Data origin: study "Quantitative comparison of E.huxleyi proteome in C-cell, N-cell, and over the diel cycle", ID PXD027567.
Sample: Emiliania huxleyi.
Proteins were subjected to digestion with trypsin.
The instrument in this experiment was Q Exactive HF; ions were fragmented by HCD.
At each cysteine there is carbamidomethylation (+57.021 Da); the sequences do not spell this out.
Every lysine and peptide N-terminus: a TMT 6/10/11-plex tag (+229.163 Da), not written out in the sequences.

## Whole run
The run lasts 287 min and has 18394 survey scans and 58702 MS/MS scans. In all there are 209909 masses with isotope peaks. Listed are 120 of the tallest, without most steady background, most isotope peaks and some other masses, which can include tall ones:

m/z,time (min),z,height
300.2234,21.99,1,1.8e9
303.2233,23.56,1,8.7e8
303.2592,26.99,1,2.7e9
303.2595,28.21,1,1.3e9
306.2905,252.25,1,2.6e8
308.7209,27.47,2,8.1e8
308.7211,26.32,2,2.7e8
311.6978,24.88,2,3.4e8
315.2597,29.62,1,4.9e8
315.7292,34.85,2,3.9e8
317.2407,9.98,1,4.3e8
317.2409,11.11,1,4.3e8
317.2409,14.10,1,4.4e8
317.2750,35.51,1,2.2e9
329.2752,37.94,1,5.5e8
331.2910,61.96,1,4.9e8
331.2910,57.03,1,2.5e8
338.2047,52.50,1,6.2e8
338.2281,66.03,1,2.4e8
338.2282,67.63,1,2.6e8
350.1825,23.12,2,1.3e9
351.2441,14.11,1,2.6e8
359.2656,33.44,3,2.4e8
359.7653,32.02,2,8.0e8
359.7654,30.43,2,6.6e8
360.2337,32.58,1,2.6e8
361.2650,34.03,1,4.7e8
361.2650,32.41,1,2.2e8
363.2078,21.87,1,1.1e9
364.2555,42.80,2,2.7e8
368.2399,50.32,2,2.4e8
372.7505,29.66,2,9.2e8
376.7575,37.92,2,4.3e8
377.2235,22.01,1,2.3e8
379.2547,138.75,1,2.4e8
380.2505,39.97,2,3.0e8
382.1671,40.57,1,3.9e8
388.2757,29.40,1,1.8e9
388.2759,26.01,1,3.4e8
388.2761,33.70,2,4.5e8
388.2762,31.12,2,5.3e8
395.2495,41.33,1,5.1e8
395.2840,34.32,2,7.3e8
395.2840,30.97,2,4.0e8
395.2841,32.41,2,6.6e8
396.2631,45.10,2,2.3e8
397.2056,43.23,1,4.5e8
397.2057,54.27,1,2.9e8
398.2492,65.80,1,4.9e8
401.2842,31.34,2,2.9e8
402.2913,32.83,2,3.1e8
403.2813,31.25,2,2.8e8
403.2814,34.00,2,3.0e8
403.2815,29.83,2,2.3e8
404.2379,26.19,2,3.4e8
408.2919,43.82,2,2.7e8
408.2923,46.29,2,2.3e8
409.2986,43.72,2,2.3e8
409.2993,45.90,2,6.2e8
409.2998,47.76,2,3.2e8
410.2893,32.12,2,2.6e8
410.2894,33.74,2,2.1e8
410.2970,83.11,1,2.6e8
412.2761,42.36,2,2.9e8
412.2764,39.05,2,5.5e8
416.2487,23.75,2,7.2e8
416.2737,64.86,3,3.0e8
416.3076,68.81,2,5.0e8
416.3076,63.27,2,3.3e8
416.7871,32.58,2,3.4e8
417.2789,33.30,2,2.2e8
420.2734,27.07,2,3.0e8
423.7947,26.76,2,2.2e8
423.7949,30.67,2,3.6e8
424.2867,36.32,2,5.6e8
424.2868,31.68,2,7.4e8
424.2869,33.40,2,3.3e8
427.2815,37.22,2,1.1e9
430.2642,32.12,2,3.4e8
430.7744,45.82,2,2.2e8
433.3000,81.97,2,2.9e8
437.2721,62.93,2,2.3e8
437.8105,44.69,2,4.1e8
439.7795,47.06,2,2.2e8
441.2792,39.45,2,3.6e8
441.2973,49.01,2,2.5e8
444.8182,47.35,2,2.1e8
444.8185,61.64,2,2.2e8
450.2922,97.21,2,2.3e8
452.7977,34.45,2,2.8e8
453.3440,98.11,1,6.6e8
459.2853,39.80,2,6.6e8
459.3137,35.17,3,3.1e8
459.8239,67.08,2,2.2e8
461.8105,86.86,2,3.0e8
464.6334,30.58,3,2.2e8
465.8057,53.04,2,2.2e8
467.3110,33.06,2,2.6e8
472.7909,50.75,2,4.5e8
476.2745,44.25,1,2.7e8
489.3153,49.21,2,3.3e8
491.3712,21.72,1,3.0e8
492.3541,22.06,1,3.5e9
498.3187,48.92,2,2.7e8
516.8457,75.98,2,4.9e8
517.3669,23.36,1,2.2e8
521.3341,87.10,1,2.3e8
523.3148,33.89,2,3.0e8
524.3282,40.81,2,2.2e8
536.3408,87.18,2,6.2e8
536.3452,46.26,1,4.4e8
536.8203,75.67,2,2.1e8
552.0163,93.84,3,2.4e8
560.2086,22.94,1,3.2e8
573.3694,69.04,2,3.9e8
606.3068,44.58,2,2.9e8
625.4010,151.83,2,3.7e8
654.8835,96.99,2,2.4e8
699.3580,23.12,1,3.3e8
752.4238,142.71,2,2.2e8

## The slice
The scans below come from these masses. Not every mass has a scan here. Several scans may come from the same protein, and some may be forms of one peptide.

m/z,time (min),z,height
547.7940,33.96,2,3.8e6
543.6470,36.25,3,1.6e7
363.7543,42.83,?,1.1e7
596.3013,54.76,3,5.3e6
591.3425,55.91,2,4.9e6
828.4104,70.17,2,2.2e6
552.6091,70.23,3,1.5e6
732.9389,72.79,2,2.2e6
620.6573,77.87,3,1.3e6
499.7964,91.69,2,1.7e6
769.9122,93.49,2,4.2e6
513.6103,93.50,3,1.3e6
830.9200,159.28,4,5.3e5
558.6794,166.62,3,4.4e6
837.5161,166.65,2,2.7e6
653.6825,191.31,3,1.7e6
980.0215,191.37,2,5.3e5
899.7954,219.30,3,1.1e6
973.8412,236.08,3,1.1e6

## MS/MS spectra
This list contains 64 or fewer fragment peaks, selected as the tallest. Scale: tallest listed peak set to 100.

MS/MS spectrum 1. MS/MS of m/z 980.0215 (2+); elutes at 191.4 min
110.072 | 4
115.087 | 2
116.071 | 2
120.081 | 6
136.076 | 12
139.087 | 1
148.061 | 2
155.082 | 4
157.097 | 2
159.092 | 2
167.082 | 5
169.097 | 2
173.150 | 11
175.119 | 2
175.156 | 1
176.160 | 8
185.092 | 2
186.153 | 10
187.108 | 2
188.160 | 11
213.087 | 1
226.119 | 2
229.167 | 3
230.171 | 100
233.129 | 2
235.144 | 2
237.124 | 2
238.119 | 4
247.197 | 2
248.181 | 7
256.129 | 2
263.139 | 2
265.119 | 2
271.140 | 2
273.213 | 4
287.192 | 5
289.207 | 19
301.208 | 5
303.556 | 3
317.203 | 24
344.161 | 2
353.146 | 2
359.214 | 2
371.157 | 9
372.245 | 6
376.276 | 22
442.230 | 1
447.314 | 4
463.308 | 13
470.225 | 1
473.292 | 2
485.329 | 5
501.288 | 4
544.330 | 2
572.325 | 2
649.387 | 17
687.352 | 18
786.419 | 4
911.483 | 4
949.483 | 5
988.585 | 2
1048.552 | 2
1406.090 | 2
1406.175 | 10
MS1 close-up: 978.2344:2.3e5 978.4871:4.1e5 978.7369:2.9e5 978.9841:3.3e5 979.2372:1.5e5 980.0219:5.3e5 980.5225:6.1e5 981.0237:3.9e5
Top candidate: SPSADVYVFDWSK
Certainty: 0.99
Protein: Histone-binding protein RBBP4-like N-terminal domain-containing protein (EMIHUDRAFT_350324, R1BY95)
Peak annotations: 120.081 immonium F | 136.076 immonium Y | 159.092 immonium W | 230.171 intact tag | 238.119 int PSA-H2O | 256.129 int PSA | 289.207 a1 | 317.203 b1 | 371.157 int PSAD | 376.276 y1 | 463.308 y2 | 470.225 int PSADV | 473.292 a3 | 501.288 b3 | 544.330 a4 | 572.325 b4 | 649.387 y3 | 687.352 b5 | 786.419 b6 | 911.483 y5 | 949.483 b7 | 1048.552 b8

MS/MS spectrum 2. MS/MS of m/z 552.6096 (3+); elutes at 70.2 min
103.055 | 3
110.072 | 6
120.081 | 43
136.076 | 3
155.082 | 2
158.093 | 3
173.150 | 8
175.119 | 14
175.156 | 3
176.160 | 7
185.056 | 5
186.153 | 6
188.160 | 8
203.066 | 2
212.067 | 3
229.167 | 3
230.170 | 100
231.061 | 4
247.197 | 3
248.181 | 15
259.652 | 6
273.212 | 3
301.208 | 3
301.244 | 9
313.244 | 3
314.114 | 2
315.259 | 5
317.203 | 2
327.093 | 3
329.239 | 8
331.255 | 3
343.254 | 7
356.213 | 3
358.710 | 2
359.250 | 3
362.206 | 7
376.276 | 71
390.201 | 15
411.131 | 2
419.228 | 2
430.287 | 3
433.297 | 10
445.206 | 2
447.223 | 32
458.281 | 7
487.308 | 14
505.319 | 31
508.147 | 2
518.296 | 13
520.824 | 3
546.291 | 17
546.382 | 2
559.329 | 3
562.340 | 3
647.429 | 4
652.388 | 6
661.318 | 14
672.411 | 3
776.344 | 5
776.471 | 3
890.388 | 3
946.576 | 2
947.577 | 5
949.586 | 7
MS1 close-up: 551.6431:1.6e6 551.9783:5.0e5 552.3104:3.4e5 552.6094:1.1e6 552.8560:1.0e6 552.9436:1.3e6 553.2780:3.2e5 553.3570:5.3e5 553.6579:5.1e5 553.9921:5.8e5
Top candidate: CGVDDNNFEK
Certainty: 0.99
Protein: Choline transporter-like protein (EHUX00137_LOCUS28052, A0A7S3SWD3)
Peak annotations: 120.081 immonium F | 203.066 int DD-CO | 230.170 intact tag | 231.061 int DD | 359.250 y1-NH3 | 362.206 a1 | 376.276 y1 | 390.201 b1 | 419.228 a2 | 447.223 b2 | 487.308 y2-H2O | 505.319 y2 | 518.296 a3 | 546.291 b3 | 652.388 y3 | 661.318 b4 | 776.344 b5 | 890.388 b6

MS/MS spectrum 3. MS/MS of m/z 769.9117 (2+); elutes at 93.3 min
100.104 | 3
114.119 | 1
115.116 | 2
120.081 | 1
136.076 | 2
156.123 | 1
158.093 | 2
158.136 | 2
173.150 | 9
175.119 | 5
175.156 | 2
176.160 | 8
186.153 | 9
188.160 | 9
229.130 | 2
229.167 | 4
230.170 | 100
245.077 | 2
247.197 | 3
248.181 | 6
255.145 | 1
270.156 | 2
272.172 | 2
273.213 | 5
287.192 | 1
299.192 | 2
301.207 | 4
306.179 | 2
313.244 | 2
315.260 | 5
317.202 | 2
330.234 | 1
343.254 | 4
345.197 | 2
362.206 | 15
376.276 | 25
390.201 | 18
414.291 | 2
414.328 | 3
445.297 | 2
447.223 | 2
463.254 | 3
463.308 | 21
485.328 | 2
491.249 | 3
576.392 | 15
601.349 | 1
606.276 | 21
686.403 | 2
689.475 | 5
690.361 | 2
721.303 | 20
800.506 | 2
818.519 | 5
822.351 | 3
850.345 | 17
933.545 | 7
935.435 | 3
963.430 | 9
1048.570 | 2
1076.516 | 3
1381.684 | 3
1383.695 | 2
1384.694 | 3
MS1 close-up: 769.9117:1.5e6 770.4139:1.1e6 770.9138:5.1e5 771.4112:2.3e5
Top candidate: CTDDEILSK
Certainty: 0.99
Protein: Choline transporter-like protein (EHUX00137_LOCUS28052, A0A7S3SWD3)
Peak annotations: 230.170 intact tag | 245.077 int DE | 362.206 a1 | 376.276 y1 | 390.201 b1 | 445.297 y2-H2O | 463.254 a2 | 463.308 y2 | 491.249 b2 | 576.392 y3 | 606.276 b3 | 689.475 y4 | 721.303 b4 | 800.506 y5-H2O | 818.519 y5 | 822.351 a5 | 850.345 b5 | 933.545 y6 | 935.435 a6 | 963.430 b6 | 1048.570 y7 | 1076.516 b7

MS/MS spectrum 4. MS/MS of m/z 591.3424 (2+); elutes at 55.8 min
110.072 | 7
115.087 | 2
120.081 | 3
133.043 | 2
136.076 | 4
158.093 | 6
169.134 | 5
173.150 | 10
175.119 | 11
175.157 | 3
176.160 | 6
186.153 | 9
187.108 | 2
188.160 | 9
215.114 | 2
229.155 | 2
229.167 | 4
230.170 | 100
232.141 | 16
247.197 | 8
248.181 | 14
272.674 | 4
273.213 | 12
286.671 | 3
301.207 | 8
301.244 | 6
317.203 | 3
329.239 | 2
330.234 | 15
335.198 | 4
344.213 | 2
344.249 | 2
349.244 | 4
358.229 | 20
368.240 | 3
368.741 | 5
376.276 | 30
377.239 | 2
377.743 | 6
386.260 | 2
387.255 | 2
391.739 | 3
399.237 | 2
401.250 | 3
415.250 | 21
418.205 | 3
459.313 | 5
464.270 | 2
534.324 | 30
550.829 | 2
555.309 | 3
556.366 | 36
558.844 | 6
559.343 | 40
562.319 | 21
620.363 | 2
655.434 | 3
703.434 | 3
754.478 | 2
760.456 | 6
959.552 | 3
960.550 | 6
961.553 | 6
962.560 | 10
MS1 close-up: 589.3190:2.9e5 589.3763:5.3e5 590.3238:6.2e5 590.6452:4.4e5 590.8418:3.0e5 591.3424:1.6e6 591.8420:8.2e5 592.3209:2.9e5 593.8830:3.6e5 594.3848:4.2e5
Top candidate: unidentified

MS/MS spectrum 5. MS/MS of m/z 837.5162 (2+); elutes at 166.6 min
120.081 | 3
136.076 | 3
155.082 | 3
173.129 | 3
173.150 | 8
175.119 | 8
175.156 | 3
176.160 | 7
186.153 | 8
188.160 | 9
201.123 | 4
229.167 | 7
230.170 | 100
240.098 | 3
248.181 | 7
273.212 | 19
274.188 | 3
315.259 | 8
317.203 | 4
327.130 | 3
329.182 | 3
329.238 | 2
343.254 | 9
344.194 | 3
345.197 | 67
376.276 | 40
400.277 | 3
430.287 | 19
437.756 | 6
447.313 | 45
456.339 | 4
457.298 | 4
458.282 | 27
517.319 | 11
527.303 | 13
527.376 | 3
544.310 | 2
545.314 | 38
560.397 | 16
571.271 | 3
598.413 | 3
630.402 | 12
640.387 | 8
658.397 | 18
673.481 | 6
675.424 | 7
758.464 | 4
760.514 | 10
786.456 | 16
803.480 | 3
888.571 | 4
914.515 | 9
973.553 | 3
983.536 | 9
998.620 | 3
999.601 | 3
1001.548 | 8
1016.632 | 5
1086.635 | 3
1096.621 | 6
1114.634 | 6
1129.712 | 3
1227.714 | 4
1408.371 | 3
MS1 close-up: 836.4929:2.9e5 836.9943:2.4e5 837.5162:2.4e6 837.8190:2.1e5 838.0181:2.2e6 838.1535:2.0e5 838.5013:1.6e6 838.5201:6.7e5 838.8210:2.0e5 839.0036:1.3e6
Top candidate: DLSLQQSLIAK
Certainty: 0.99
Protein: Choline transporter-like protein (EHUX00137_LOCUS28052, A0A7S3SWD3)
Peak annotations: 173.129 int LS-CO | 201.123 int LS | 230.170 intact tag | 317.203 a1 | 329.182 int SLQ | 345.197 b1 | 376.276 y1 | 430.287 a2 | 447.313 y2 | 458.282 b2 | 517.319 a3 | 527.303 b3-H2O | 545.314 b3 | 560.397 y3 | 630.402 a4 | 640.387 b4-H2O | 658.397 b4 | 673.481 y4 | 758.464 a5 | 760.514 y5 | 786.456 b5 | 888.571 y6 | 914.515 b6 | 973.553 a7 | 983.536 b7-H2O | 998.620 y7-H2O | 999.601 y7-NH3 | 1001.548 b7 | 1016.632 y7 | 1086.635 a8 | 1096.621 b8-H2O | 1114.634 b8 | 1129.712 y8 | 1227.714 b9

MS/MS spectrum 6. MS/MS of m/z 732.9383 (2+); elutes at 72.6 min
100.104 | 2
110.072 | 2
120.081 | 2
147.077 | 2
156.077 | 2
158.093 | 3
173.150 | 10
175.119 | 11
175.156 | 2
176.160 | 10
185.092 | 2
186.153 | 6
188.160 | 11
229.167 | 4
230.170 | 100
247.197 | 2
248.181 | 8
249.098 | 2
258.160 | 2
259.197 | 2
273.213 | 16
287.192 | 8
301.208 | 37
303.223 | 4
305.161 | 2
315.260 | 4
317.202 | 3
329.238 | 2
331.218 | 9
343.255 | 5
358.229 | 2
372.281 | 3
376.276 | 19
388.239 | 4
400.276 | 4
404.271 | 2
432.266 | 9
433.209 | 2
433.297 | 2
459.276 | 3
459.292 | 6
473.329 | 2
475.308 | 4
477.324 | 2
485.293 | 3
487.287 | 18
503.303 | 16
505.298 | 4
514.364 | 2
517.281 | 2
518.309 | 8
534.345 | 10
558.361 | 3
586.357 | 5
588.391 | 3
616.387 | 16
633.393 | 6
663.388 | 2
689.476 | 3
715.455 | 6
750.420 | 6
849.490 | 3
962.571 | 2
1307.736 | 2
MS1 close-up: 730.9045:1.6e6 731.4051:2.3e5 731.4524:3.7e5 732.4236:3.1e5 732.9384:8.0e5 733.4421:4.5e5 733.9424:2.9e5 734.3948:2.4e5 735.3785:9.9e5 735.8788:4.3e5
Top candidate: TTALVSEGTK
Certainty: 0.99
Protein: Choline transporter-like protein (EHUX00137_LOCUS28052, A0A7S3SWD3)
Peak annotations: 230.170 intact tag | 303.223 a1 | 331.218 b1 | 376.276 y1 | 404.271 a2 | 432.266 b2 | 475.308 a3 | 477.324 y2 | 485.293 b3-H2O | 503.303 b3 | 534.345 y3 | 588.391 a4 | 616.387 b4 | 663.388 y4 | 715.455 b5 | 750.420 y5 | 849.490 y6 | 962.571 y7

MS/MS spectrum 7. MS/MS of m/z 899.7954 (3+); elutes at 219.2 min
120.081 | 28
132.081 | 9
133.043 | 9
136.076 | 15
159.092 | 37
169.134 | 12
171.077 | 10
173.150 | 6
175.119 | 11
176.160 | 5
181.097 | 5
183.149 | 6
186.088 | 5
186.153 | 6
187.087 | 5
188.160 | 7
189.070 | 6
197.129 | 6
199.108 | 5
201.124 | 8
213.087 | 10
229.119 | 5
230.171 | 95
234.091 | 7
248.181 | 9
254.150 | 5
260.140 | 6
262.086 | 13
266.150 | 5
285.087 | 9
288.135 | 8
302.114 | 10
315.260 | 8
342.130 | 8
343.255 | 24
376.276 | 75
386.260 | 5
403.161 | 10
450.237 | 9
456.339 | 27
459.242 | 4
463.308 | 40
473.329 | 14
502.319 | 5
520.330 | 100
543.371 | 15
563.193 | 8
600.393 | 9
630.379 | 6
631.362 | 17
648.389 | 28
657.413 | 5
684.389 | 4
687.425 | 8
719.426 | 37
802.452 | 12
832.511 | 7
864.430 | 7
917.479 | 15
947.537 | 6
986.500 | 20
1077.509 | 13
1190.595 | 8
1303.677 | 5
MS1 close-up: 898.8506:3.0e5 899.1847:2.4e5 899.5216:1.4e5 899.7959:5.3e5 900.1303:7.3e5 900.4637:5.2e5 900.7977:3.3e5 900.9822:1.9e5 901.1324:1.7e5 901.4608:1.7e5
Top candidate: LLSGSDDCLICTWDIAQGSK
Certainty: 0.99
Protein: Histone-binding protein RBBP4-like N-terminal domain-containing protein (EMIHUDRAFT_350324, R1BY95)
Peak annotations: 133.043 immonium C(cam) | 159.092 immonium W | 186.088 int QG | 201.124 int LS | 229.119 int DI | 230.171 intact tag | 234.091 int CT-CO | 260.140 int TW-CO | 262.086 int CT | 288.135 int TW | 302.114 int WD | 315.260 a1 | 343.255 b1 | 376.276 y1 | 403.161 int TWD | 456.339 b2 | 463.308 y2 | 502.319 y3-H2O | 520.330 y3 | 543.371 b3 | 563.193 int CTWD | 600.393 b4 | 630.379 y4-H2O | 631.362 y4-NH3 | 648.389 y4 | 687.425 b5 | 719.426 y5 | 802.452 b6 | 832.511 y6 | 917.479 b7 | 947.537 y7 | 1077.509 b8 | 1190.595 b9 | 1303.677 b10

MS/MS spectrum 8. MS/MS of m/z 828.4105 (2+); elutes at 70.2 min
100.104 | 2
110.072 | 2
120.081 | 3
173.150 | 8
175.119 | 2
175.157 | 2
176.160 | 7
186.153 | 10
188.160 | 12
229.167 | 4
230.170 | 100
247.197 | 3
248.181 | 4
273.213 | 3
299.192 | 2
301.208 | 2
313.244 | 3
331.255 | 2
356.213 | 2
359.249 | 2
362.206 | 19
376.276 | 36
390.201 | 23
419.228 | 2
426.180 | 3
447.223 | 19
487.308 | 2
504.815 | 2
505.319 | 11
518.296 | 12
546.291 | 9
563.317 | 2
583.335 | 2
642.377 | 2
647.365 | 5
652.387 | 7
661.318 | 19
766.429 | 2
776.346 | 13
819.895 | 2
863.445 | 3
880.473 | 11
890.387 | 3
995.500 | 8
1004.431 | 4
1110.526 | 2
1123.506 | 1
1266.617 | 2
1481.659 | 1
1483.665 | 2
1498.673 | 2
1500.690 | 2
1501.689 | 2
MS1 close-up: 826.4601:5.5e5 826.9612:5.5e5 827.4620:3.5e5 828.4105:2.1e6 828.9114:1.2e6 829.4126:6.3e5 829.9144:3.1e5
The same neutral mass as scan 2, in a different charge state and at about the same time. Recurring here: scan 2's b2, b3, b4, b5, b6, y1, y2 and y3.
Top candidate: CGVDDNNFEK
Certainty: 0.99
Protein: Choline transporter-like protein (EHUX00137_LOCUS28052, A0A7S3SWD3)
Peak annotations: 120.081 immonium F | 230.170 intact tag | 359.249 y1-NH3 | 362.206 a1 | 376.276 y1 | 390.201 b1 | 419.228 a2 | 447.223 b2 | 487.308 y2-H2O | 505.319 y2 | 518.296 a3 | 546.291 b3 | 652.387 y3 | 661.318 b4 | 766.429 y4 | 776.346 b5 | 819.895 parent-NH3++ | 863.445 y5-NH3 | 880.473 y5 | 890.387 b6 | 995.500 y6 | 1004.431 b7 | 1110.526 y7 | 1266.617 y9

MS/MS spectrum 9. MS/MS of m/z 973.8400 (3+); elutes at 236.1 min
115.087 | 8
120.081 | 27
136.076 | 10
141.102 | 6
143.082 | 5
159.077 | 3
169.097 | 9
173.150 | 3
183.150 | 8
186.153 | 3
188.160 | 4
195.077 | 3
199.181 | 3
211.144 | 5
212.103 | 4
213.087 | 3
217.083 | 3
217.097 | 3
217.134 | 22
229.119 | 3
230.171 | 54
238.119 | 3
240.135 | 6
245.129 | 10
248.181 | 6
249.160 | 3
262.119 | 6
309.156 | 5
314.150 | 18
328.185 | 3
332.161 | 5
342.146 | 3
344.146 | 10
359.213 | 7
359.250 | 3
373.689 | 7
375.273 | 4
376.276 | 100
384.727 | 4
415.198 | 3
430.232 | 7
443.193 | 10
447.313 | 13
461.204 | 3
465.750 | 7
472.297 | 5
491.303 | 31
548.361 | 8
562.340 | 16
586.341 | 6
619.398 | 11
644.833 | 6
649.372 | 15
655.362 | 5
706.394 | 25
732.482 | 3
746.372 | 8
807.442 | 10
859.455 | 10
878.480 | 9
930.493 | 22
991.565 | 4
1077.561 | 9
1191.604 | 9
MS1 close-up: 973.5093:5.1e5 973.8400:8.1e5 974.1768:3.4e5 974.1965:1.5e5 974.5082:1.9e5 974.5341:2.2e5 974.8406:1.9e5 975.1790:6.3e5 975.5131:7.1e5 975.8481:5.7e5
Top candidate: EINCLAFNPFSEYLLATGSADK at M+1
Certainty: 0.99
Protein: Histone-binding protein RBBP4-like N-terminal domain-containing protein (EMIHUDRAFT_350324, R1BY95)
Peak annotations: 120.081 immonium F | 136.076 immonium Y | 159.077 int TG | 212.103 int NP | 217.083 int SE | 217.134 int PF-CO | 230.171 intact tag | 245.129 int PF | 262.119 int FN | 314.150 int PFS-H2O | 332.161 int PFS | 359.213 b1 | 359.250 y1-NH3 | 376.276 y1 | 461.204 int PFSE | 472.297 b2 | 491.303 y2 | 562.340 y3 | 586.341 b3 | 649.372 y4 | 706.394 y5 | 746.372 b4 | 807.442 y6 | 859.455 b5 | 878.480 y7 | 930.493 b6 | 991.565 y8 | 1077.561 b7 | 1191.604 b8

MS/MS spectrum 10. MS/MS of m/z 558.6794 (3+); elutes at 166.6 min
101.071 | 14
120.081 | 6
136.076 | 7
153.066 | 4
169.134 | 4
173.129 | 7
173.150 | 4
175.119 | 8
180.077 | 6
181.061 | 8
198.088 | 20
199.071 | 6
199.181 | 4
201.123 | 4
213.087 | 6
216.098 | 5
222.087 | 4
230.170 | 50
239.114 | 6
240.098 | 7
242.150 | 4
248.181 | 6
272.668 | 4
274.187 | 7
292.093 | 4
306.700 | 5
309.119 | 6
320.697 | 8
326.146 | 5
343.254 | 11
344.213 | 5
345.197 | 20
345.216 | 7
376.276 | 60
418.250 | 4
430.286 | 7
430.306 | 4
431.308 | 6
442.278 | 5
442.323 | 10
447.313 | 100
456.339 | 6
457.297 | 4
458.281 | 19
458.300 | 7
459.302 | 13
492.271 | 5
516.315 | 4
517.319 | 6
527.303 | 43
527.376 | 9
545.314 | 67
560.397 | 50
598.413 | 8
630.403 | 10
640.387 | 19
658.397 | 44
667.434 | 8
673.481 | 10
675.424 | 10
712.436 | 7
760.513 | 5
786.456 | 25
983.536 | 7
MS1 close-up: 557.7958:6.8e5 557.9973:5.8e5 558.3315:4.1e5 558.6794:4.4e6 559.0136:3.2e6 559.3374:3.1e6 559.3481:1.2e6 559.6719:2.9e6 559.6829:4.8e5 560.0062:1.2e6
Same neutral mass as scan 5, at another charge and at about the same time. The peaks in common include scan 5's b3, b4, b5, y1, y2, y3, y4 and y5.
Top candidate: DLSLQQSLIAK
Certainty: 0.99
Protein: Choline transporter-like protein (EHUX00137_LOCUS28052, A0A7S3SWD3)
Peak annotations: 101.071 immonium Q | 173.129 int LS-CO | 198.088 int QS-H2O | 201.123 int LS | 216.098 int QS | 230.170 intact tag | 242.150 int LQ | 345.197 b1 | 376.276 y1 | 430.286 a2 | 447.313 y2 | 458.281 b2 | 517.319 a3 | 527.303 b3-H2O | 545.314 b3 | 560.397 y3 | 630.403 a4 | 640.387 b4-H2O | 658.397 b4 | 673.481 y4 | 760.513 y5 | 786.456 b5 | 983.536 b7-H2O

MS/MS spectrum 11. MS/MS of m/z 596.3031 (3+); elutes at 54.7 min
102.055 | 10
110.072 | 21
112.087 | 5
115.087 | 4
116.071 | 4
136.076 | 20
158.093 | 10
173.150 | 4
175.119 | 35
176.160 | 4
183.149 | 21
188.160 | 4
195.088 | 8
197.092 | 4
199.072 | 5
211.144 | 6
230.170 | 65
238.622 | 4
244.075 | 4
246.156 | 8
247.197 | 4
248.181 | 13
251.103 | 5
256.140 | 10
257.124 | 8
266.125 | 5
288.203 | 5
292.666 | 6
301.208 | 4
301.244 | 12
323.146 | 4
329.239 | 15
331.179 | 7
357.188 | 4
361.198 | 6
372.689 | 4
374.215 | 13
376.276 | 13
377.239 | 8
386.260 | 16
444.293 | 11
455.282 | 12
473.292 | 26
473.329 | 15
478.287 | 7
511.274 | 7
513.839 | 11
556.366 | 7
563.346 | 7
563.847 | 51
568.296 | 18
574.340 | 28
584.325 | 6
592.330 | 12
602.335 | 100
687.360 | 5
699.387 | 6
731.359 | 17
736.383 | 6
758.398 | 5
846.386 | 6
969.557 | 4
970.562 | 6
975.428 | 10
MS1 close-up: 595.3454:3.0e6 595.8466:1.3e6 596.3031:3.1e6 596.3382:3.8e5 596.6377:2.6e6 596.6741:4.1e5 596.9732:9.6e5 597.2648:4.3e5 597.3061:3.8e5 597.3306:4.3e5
Top candidate: VGSEPIEDYGHQAR
Certainty: 0.99
Protein: Choline transporter-like protein (EHUX00137_LOCUS28052, A0A7S3SWD3)
Peak annotations: 102.055 immonium E | 110.072 immonium H | 112.087 immonium R-NH3 | 136.076 immonium Y | 158.093 y1-NH3 | 175.119 y1 | 183.149 int PI-CO | 195.088 int GH | 211.144 int PI | 230.170 intact tag | 246.156 y2 | 256.140 y4++ | 266.125 int HQ | 301.244 a1 | 323.146 int GHQ | 329.239 b1 | 357.188 y3-NH3 | 374.215 y3 | 386.260 b2 | 455.282 b3-H2O | 473.292 b3 | 511.274 y4 | 568.296 y5 | 574.340 a4 | 584.325 b4-H2O | 602.335 b4 | 699.387 b5 | 731.359 y6 | 846.386 y7 | 975.428 y8

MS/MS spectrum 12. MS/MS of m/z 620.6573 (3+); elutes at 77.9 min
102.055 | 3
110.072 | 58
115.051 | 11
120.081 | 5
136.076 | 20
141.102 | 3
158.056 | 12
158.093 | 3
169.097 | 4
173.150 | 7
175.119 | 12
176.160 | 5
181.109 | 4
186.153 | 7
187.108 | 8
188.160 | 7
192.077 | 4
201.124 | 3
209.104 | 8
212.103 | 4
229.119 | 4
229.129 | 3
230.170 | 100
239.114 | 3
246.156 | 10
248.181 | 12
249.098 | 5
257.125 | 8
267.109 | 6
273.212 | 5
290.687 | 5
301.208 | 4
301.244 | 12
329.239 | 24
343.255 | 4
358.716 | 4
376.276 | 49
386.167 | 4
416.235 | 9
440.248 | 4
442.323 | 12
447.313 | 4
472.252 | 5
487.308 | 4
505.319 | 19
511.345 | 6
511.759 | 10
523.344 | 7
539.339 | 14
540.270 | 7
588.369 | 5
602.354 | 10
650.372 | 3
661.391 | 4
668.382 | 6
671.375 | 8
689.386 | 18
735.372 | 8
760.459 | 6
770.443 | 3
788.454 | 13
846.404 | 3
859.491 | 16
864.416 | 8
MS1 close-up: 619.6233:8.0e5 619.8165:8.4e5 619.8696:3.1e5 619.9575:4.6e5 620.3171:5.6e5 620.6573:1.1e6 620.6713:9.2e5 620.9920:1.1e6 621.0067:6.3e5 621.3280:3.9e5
Top candidate: VLCSVAHEDDEK
Certainty: 0.99
Protein: Choline transporter-like protein (EHUX00137_LOCUS28052, A0A7S3SWD3)
Peak annotations: 102.055 immonium E | 110.072 immonium H | 169.097 int SV-H2O | 181.109 int AH-CO | 187.108 int SV | 209.104 int AH | 230.170 intact tag | 239.114 int HE-CO | 249.098 int HE-H2O | 267.109 int HE | 301.244 a1 | 329.239 b1 | 376.276 y1 | 442.323 b2 | 487.308 y2-H2O | 505.319 y2 | 602.354 b3 | 661.391 a4 | 671.375 b4-H2O | 689.386 b4 | 735.372 y4 | 760.459 a5 | 770.443 b5-H2O | 788.454 b5 | 846.404 y5-H2O | 859.491 b6 | 864.416 y5

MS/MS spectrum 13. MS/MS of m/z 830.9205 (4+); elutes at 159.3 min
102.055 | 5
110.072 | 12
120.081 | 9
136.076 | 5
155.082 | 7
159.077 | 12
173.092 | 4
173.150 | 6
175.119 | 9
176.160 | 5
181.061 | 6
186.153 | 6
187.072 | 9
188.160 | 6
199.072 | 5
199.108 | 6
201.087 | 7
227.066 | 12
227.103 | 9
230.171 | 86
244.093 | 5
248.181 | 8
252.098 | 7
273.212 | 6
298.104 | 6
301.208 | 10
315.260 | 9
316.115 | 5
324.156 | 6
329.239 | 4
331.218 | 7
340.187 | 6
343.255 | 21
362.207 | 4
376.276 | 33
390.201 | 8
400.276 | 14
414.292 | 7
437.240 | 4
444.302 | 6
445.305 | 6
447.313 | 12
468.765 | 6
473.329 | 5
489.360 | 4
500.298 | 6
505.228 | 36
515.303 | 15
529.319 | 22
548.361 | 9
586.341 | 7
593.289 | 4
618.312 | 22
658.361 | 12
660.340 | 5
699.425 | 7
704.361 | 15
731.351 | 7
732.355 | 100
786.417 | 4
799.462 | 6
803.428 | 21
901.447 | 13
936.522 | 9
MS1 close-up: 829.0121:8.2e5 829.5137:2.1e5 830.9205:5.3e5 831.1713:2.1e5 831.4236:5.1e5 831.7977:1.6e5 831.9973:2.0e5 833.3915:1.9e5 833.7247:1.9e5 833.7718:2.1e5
Top candidate: IGEEQDAEDAEDGPPELLFVHGGHTAK at M+1
Certainty: 0.90
Protein: Histone-binding protein RBBP4-like N-terminal domain-containing protein (EMIHUDRAFT_350324, R1BY95)
Peak annotations: 102.055 immonium E | 110.072 immonium H | 120.081 immonium F | 230.171 intact tag | 298.104 int GEE-H2O | 315.260 a1 | 316.115 int GEE | 324.156 int PPE | 340.187 int PEL | 343.255 b1 | 376.276 y1 | 400.276 b2 | 437.240 int PPEL | 447.313 y2 | 468.765 y7++ | 529.319 b3 | 548.361 y3 | 658.361 b4 | 786.417 b5 | 799.462 y6 | 901.447 b6 | 936.522 y7

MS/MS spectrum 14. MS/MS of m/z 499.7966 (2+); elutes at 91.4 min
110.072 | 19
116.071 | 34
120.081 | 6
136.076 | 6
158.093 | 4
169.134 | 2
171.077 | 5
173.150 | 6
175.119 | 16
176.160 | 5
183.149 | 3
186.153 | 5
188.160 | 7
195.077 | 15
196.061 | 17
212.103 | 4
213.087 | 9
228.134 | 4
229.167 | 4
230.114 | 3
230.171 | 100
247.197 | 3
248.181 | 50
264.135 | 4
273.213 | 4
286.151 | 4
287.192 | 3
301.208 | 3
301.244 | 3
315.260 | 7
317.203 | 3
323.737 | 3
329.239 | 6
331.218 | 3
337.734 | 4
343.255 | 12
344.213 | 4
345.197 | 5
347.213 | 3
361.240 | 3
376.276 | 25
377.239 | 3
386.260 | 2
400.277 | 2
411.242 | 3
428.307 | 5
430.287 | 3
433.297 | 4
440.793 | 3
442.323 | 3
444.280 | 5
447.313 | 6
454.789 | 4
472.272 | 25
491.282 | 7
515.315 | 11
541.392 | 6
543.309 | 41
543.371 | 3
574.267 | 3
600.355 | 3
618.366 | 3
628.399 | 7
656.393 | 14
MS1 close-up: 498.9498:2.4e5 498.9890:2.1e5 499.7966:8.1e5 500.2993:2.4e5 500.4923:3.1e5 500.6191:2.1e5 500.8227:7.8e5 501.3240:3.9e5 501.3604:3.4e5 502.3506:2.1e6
Top candidate: GGQALLNP
Certainty: 0.90
Protein: Choline transporter-like protein (EHUX00137_LOCUS28052, A0A7S3SWD3)
Peak annotations: 116.071 y1 | 212.103 y2-H2O | 213.087 y2-NH3 | 230.114 y2 | 230.171 intact tag | 287.192 b1 | 344.213 b2 | 444.280 a3 | 472.272 b3 | 491.282 parent-NH3++ | 515.315 a4 | 543.309 b4 | 628.399 a5 | 656.393 b5

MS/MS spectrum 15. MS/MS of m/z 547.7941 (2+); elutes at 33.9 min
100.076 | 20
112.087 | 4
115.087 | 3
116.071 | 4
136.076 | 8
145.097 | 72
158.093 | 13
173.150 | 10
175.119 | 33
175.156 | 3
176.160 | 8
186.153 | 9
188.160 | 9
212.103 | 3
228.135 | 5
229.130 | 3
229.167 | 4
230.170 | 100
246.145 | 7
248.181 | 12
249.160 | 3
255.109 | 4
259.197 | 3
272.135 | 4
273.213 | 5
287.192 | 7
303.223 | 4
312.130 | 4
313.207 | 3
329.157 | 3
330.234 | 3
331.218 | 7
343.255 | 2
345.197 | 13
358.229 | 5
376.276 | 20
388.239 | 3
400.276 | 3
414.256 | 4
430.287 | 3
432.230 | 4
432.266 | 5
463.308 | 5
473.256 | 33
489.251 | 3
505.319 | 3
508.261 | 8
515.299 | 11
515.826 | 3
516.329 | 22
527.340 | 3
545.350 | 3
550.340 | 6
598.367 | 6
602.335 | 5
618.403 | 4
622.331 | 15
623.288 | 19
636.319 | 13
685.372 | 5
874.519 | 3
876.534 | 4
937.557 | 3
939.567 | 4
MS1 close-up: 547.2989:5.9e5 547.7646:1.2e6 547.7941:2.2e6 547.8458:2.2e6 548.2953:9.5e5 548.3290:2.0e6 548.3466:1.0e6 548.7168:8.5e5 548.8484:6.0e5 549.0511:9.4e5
Top candidate: GADYLGNR
Certainty: 0.65
Protein: Choline transporter-like protein (EHUX00137_LOCUS28052, A0A7S3SWD3), if the peptide is right
Peak annotations: 112.087 immonium R-NH3 | 136.076 immonium Y | 158.093 y1-NH3 | 175.119 y1 | 230.170 intact tag | 259.197 a1 | 272.135 y2-NH3 | 287.192 b1 | 329.157 y3-NH3 | 330.234 a2 | 358.229 b2 | 473.256 b3 | 622.331 y5 | 636.319 b4

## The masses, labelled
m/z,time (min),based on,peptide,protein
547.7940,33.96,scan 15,GADYLGNR (uncertain),"Choline transporter-like protein (A0A7S3SWD3), if the peptide is right"
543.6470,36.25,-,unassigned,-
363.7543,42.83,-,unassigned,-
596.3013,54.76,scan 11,VGSEPIEDYGHQAR,Choline transporter-like protein (A0A7S3SWD3)
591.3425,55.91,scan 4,unassigned,-
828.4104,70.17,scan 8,CGVDDNNFEK,Choline transporter-like protein (A0A7S3SWD3)
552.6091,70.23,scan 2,CGVDDNNFEK,Choline transporter-like protein (A0A7S3SWD3)
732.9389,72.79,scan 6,TTALVSEGTK,Choline transporter-like protein (A0A7S3SWD3)
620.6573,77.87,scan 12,VLCSVAHEDDEK,Choline transporter-like protein (A0A7S3SWD3)
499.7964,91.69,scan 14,GGQALLNP,Choline transporter-like protein (A0A7S3SWD3)
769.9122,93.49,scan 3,CTDDEILSK,Choline transporter-like protein (A0A7S3SWD3)
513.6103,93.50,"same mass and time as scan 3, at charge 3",CTDDEILSK,Choline transporter-like protein (A0A7S3SWD3)
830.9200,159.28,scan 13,IGEEQDAEDAEDGPPELLFVHGGHTAK at M+1,Histone-binding protein RBBP4-like N-terminal domain-containing protein (R1BY95)
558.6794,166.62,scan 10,DLSLQQSLIAK,Choline transporter-like protein (A0A7S3SWD3)
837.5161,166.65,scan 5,DLSLQQSLIAK,Choline transporter-like protein (A0A7S3SWD3)
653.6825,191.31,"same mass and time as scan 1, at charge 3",SPSADVYVFDWSK,Histone-binding protein RBBP4-like N-terminal domain-containing protein (R1BY95)
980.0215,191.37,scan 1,SPSADVYVFDWSK,Histone-binding protein RBBP4-like N-terminal domain-containing protein (R1BY95)
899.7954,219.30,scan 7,LLSGSDDCLICTWDIAQGSK,Histone-binding protein RBBP4-like N-terminal domain-containing protein (R1BY95)
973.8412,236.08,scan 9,EINCLAFNPFSEYLLATGSADK at M+1,Histone-binding protein RBBP4-like N-terminal domain-containing protein (R1BY95)

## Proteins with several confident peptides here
- Scans 1, 7, 9 and 13: 4 peptides of Histone-binding protein RBBP4-like N-terminal domain-containing protein (EMIHUDRAFT_350324, R1BY95). These scans cover residues 144-156, 193-212, 275-296 and 350-376 of its 429 residues.
- Scans 2, 3, 5, 6, 8, 10, 11, 12 and 14: 7 peptides of Choline transporter-like protein (EHUX00137_LOCUS28052, A0A7S3SWD3). These scans cover residues 113-122, 151-161, 180-193, 202-222, 494-503 and 874-881 of its 881 residues. Scan 15 may belong here too.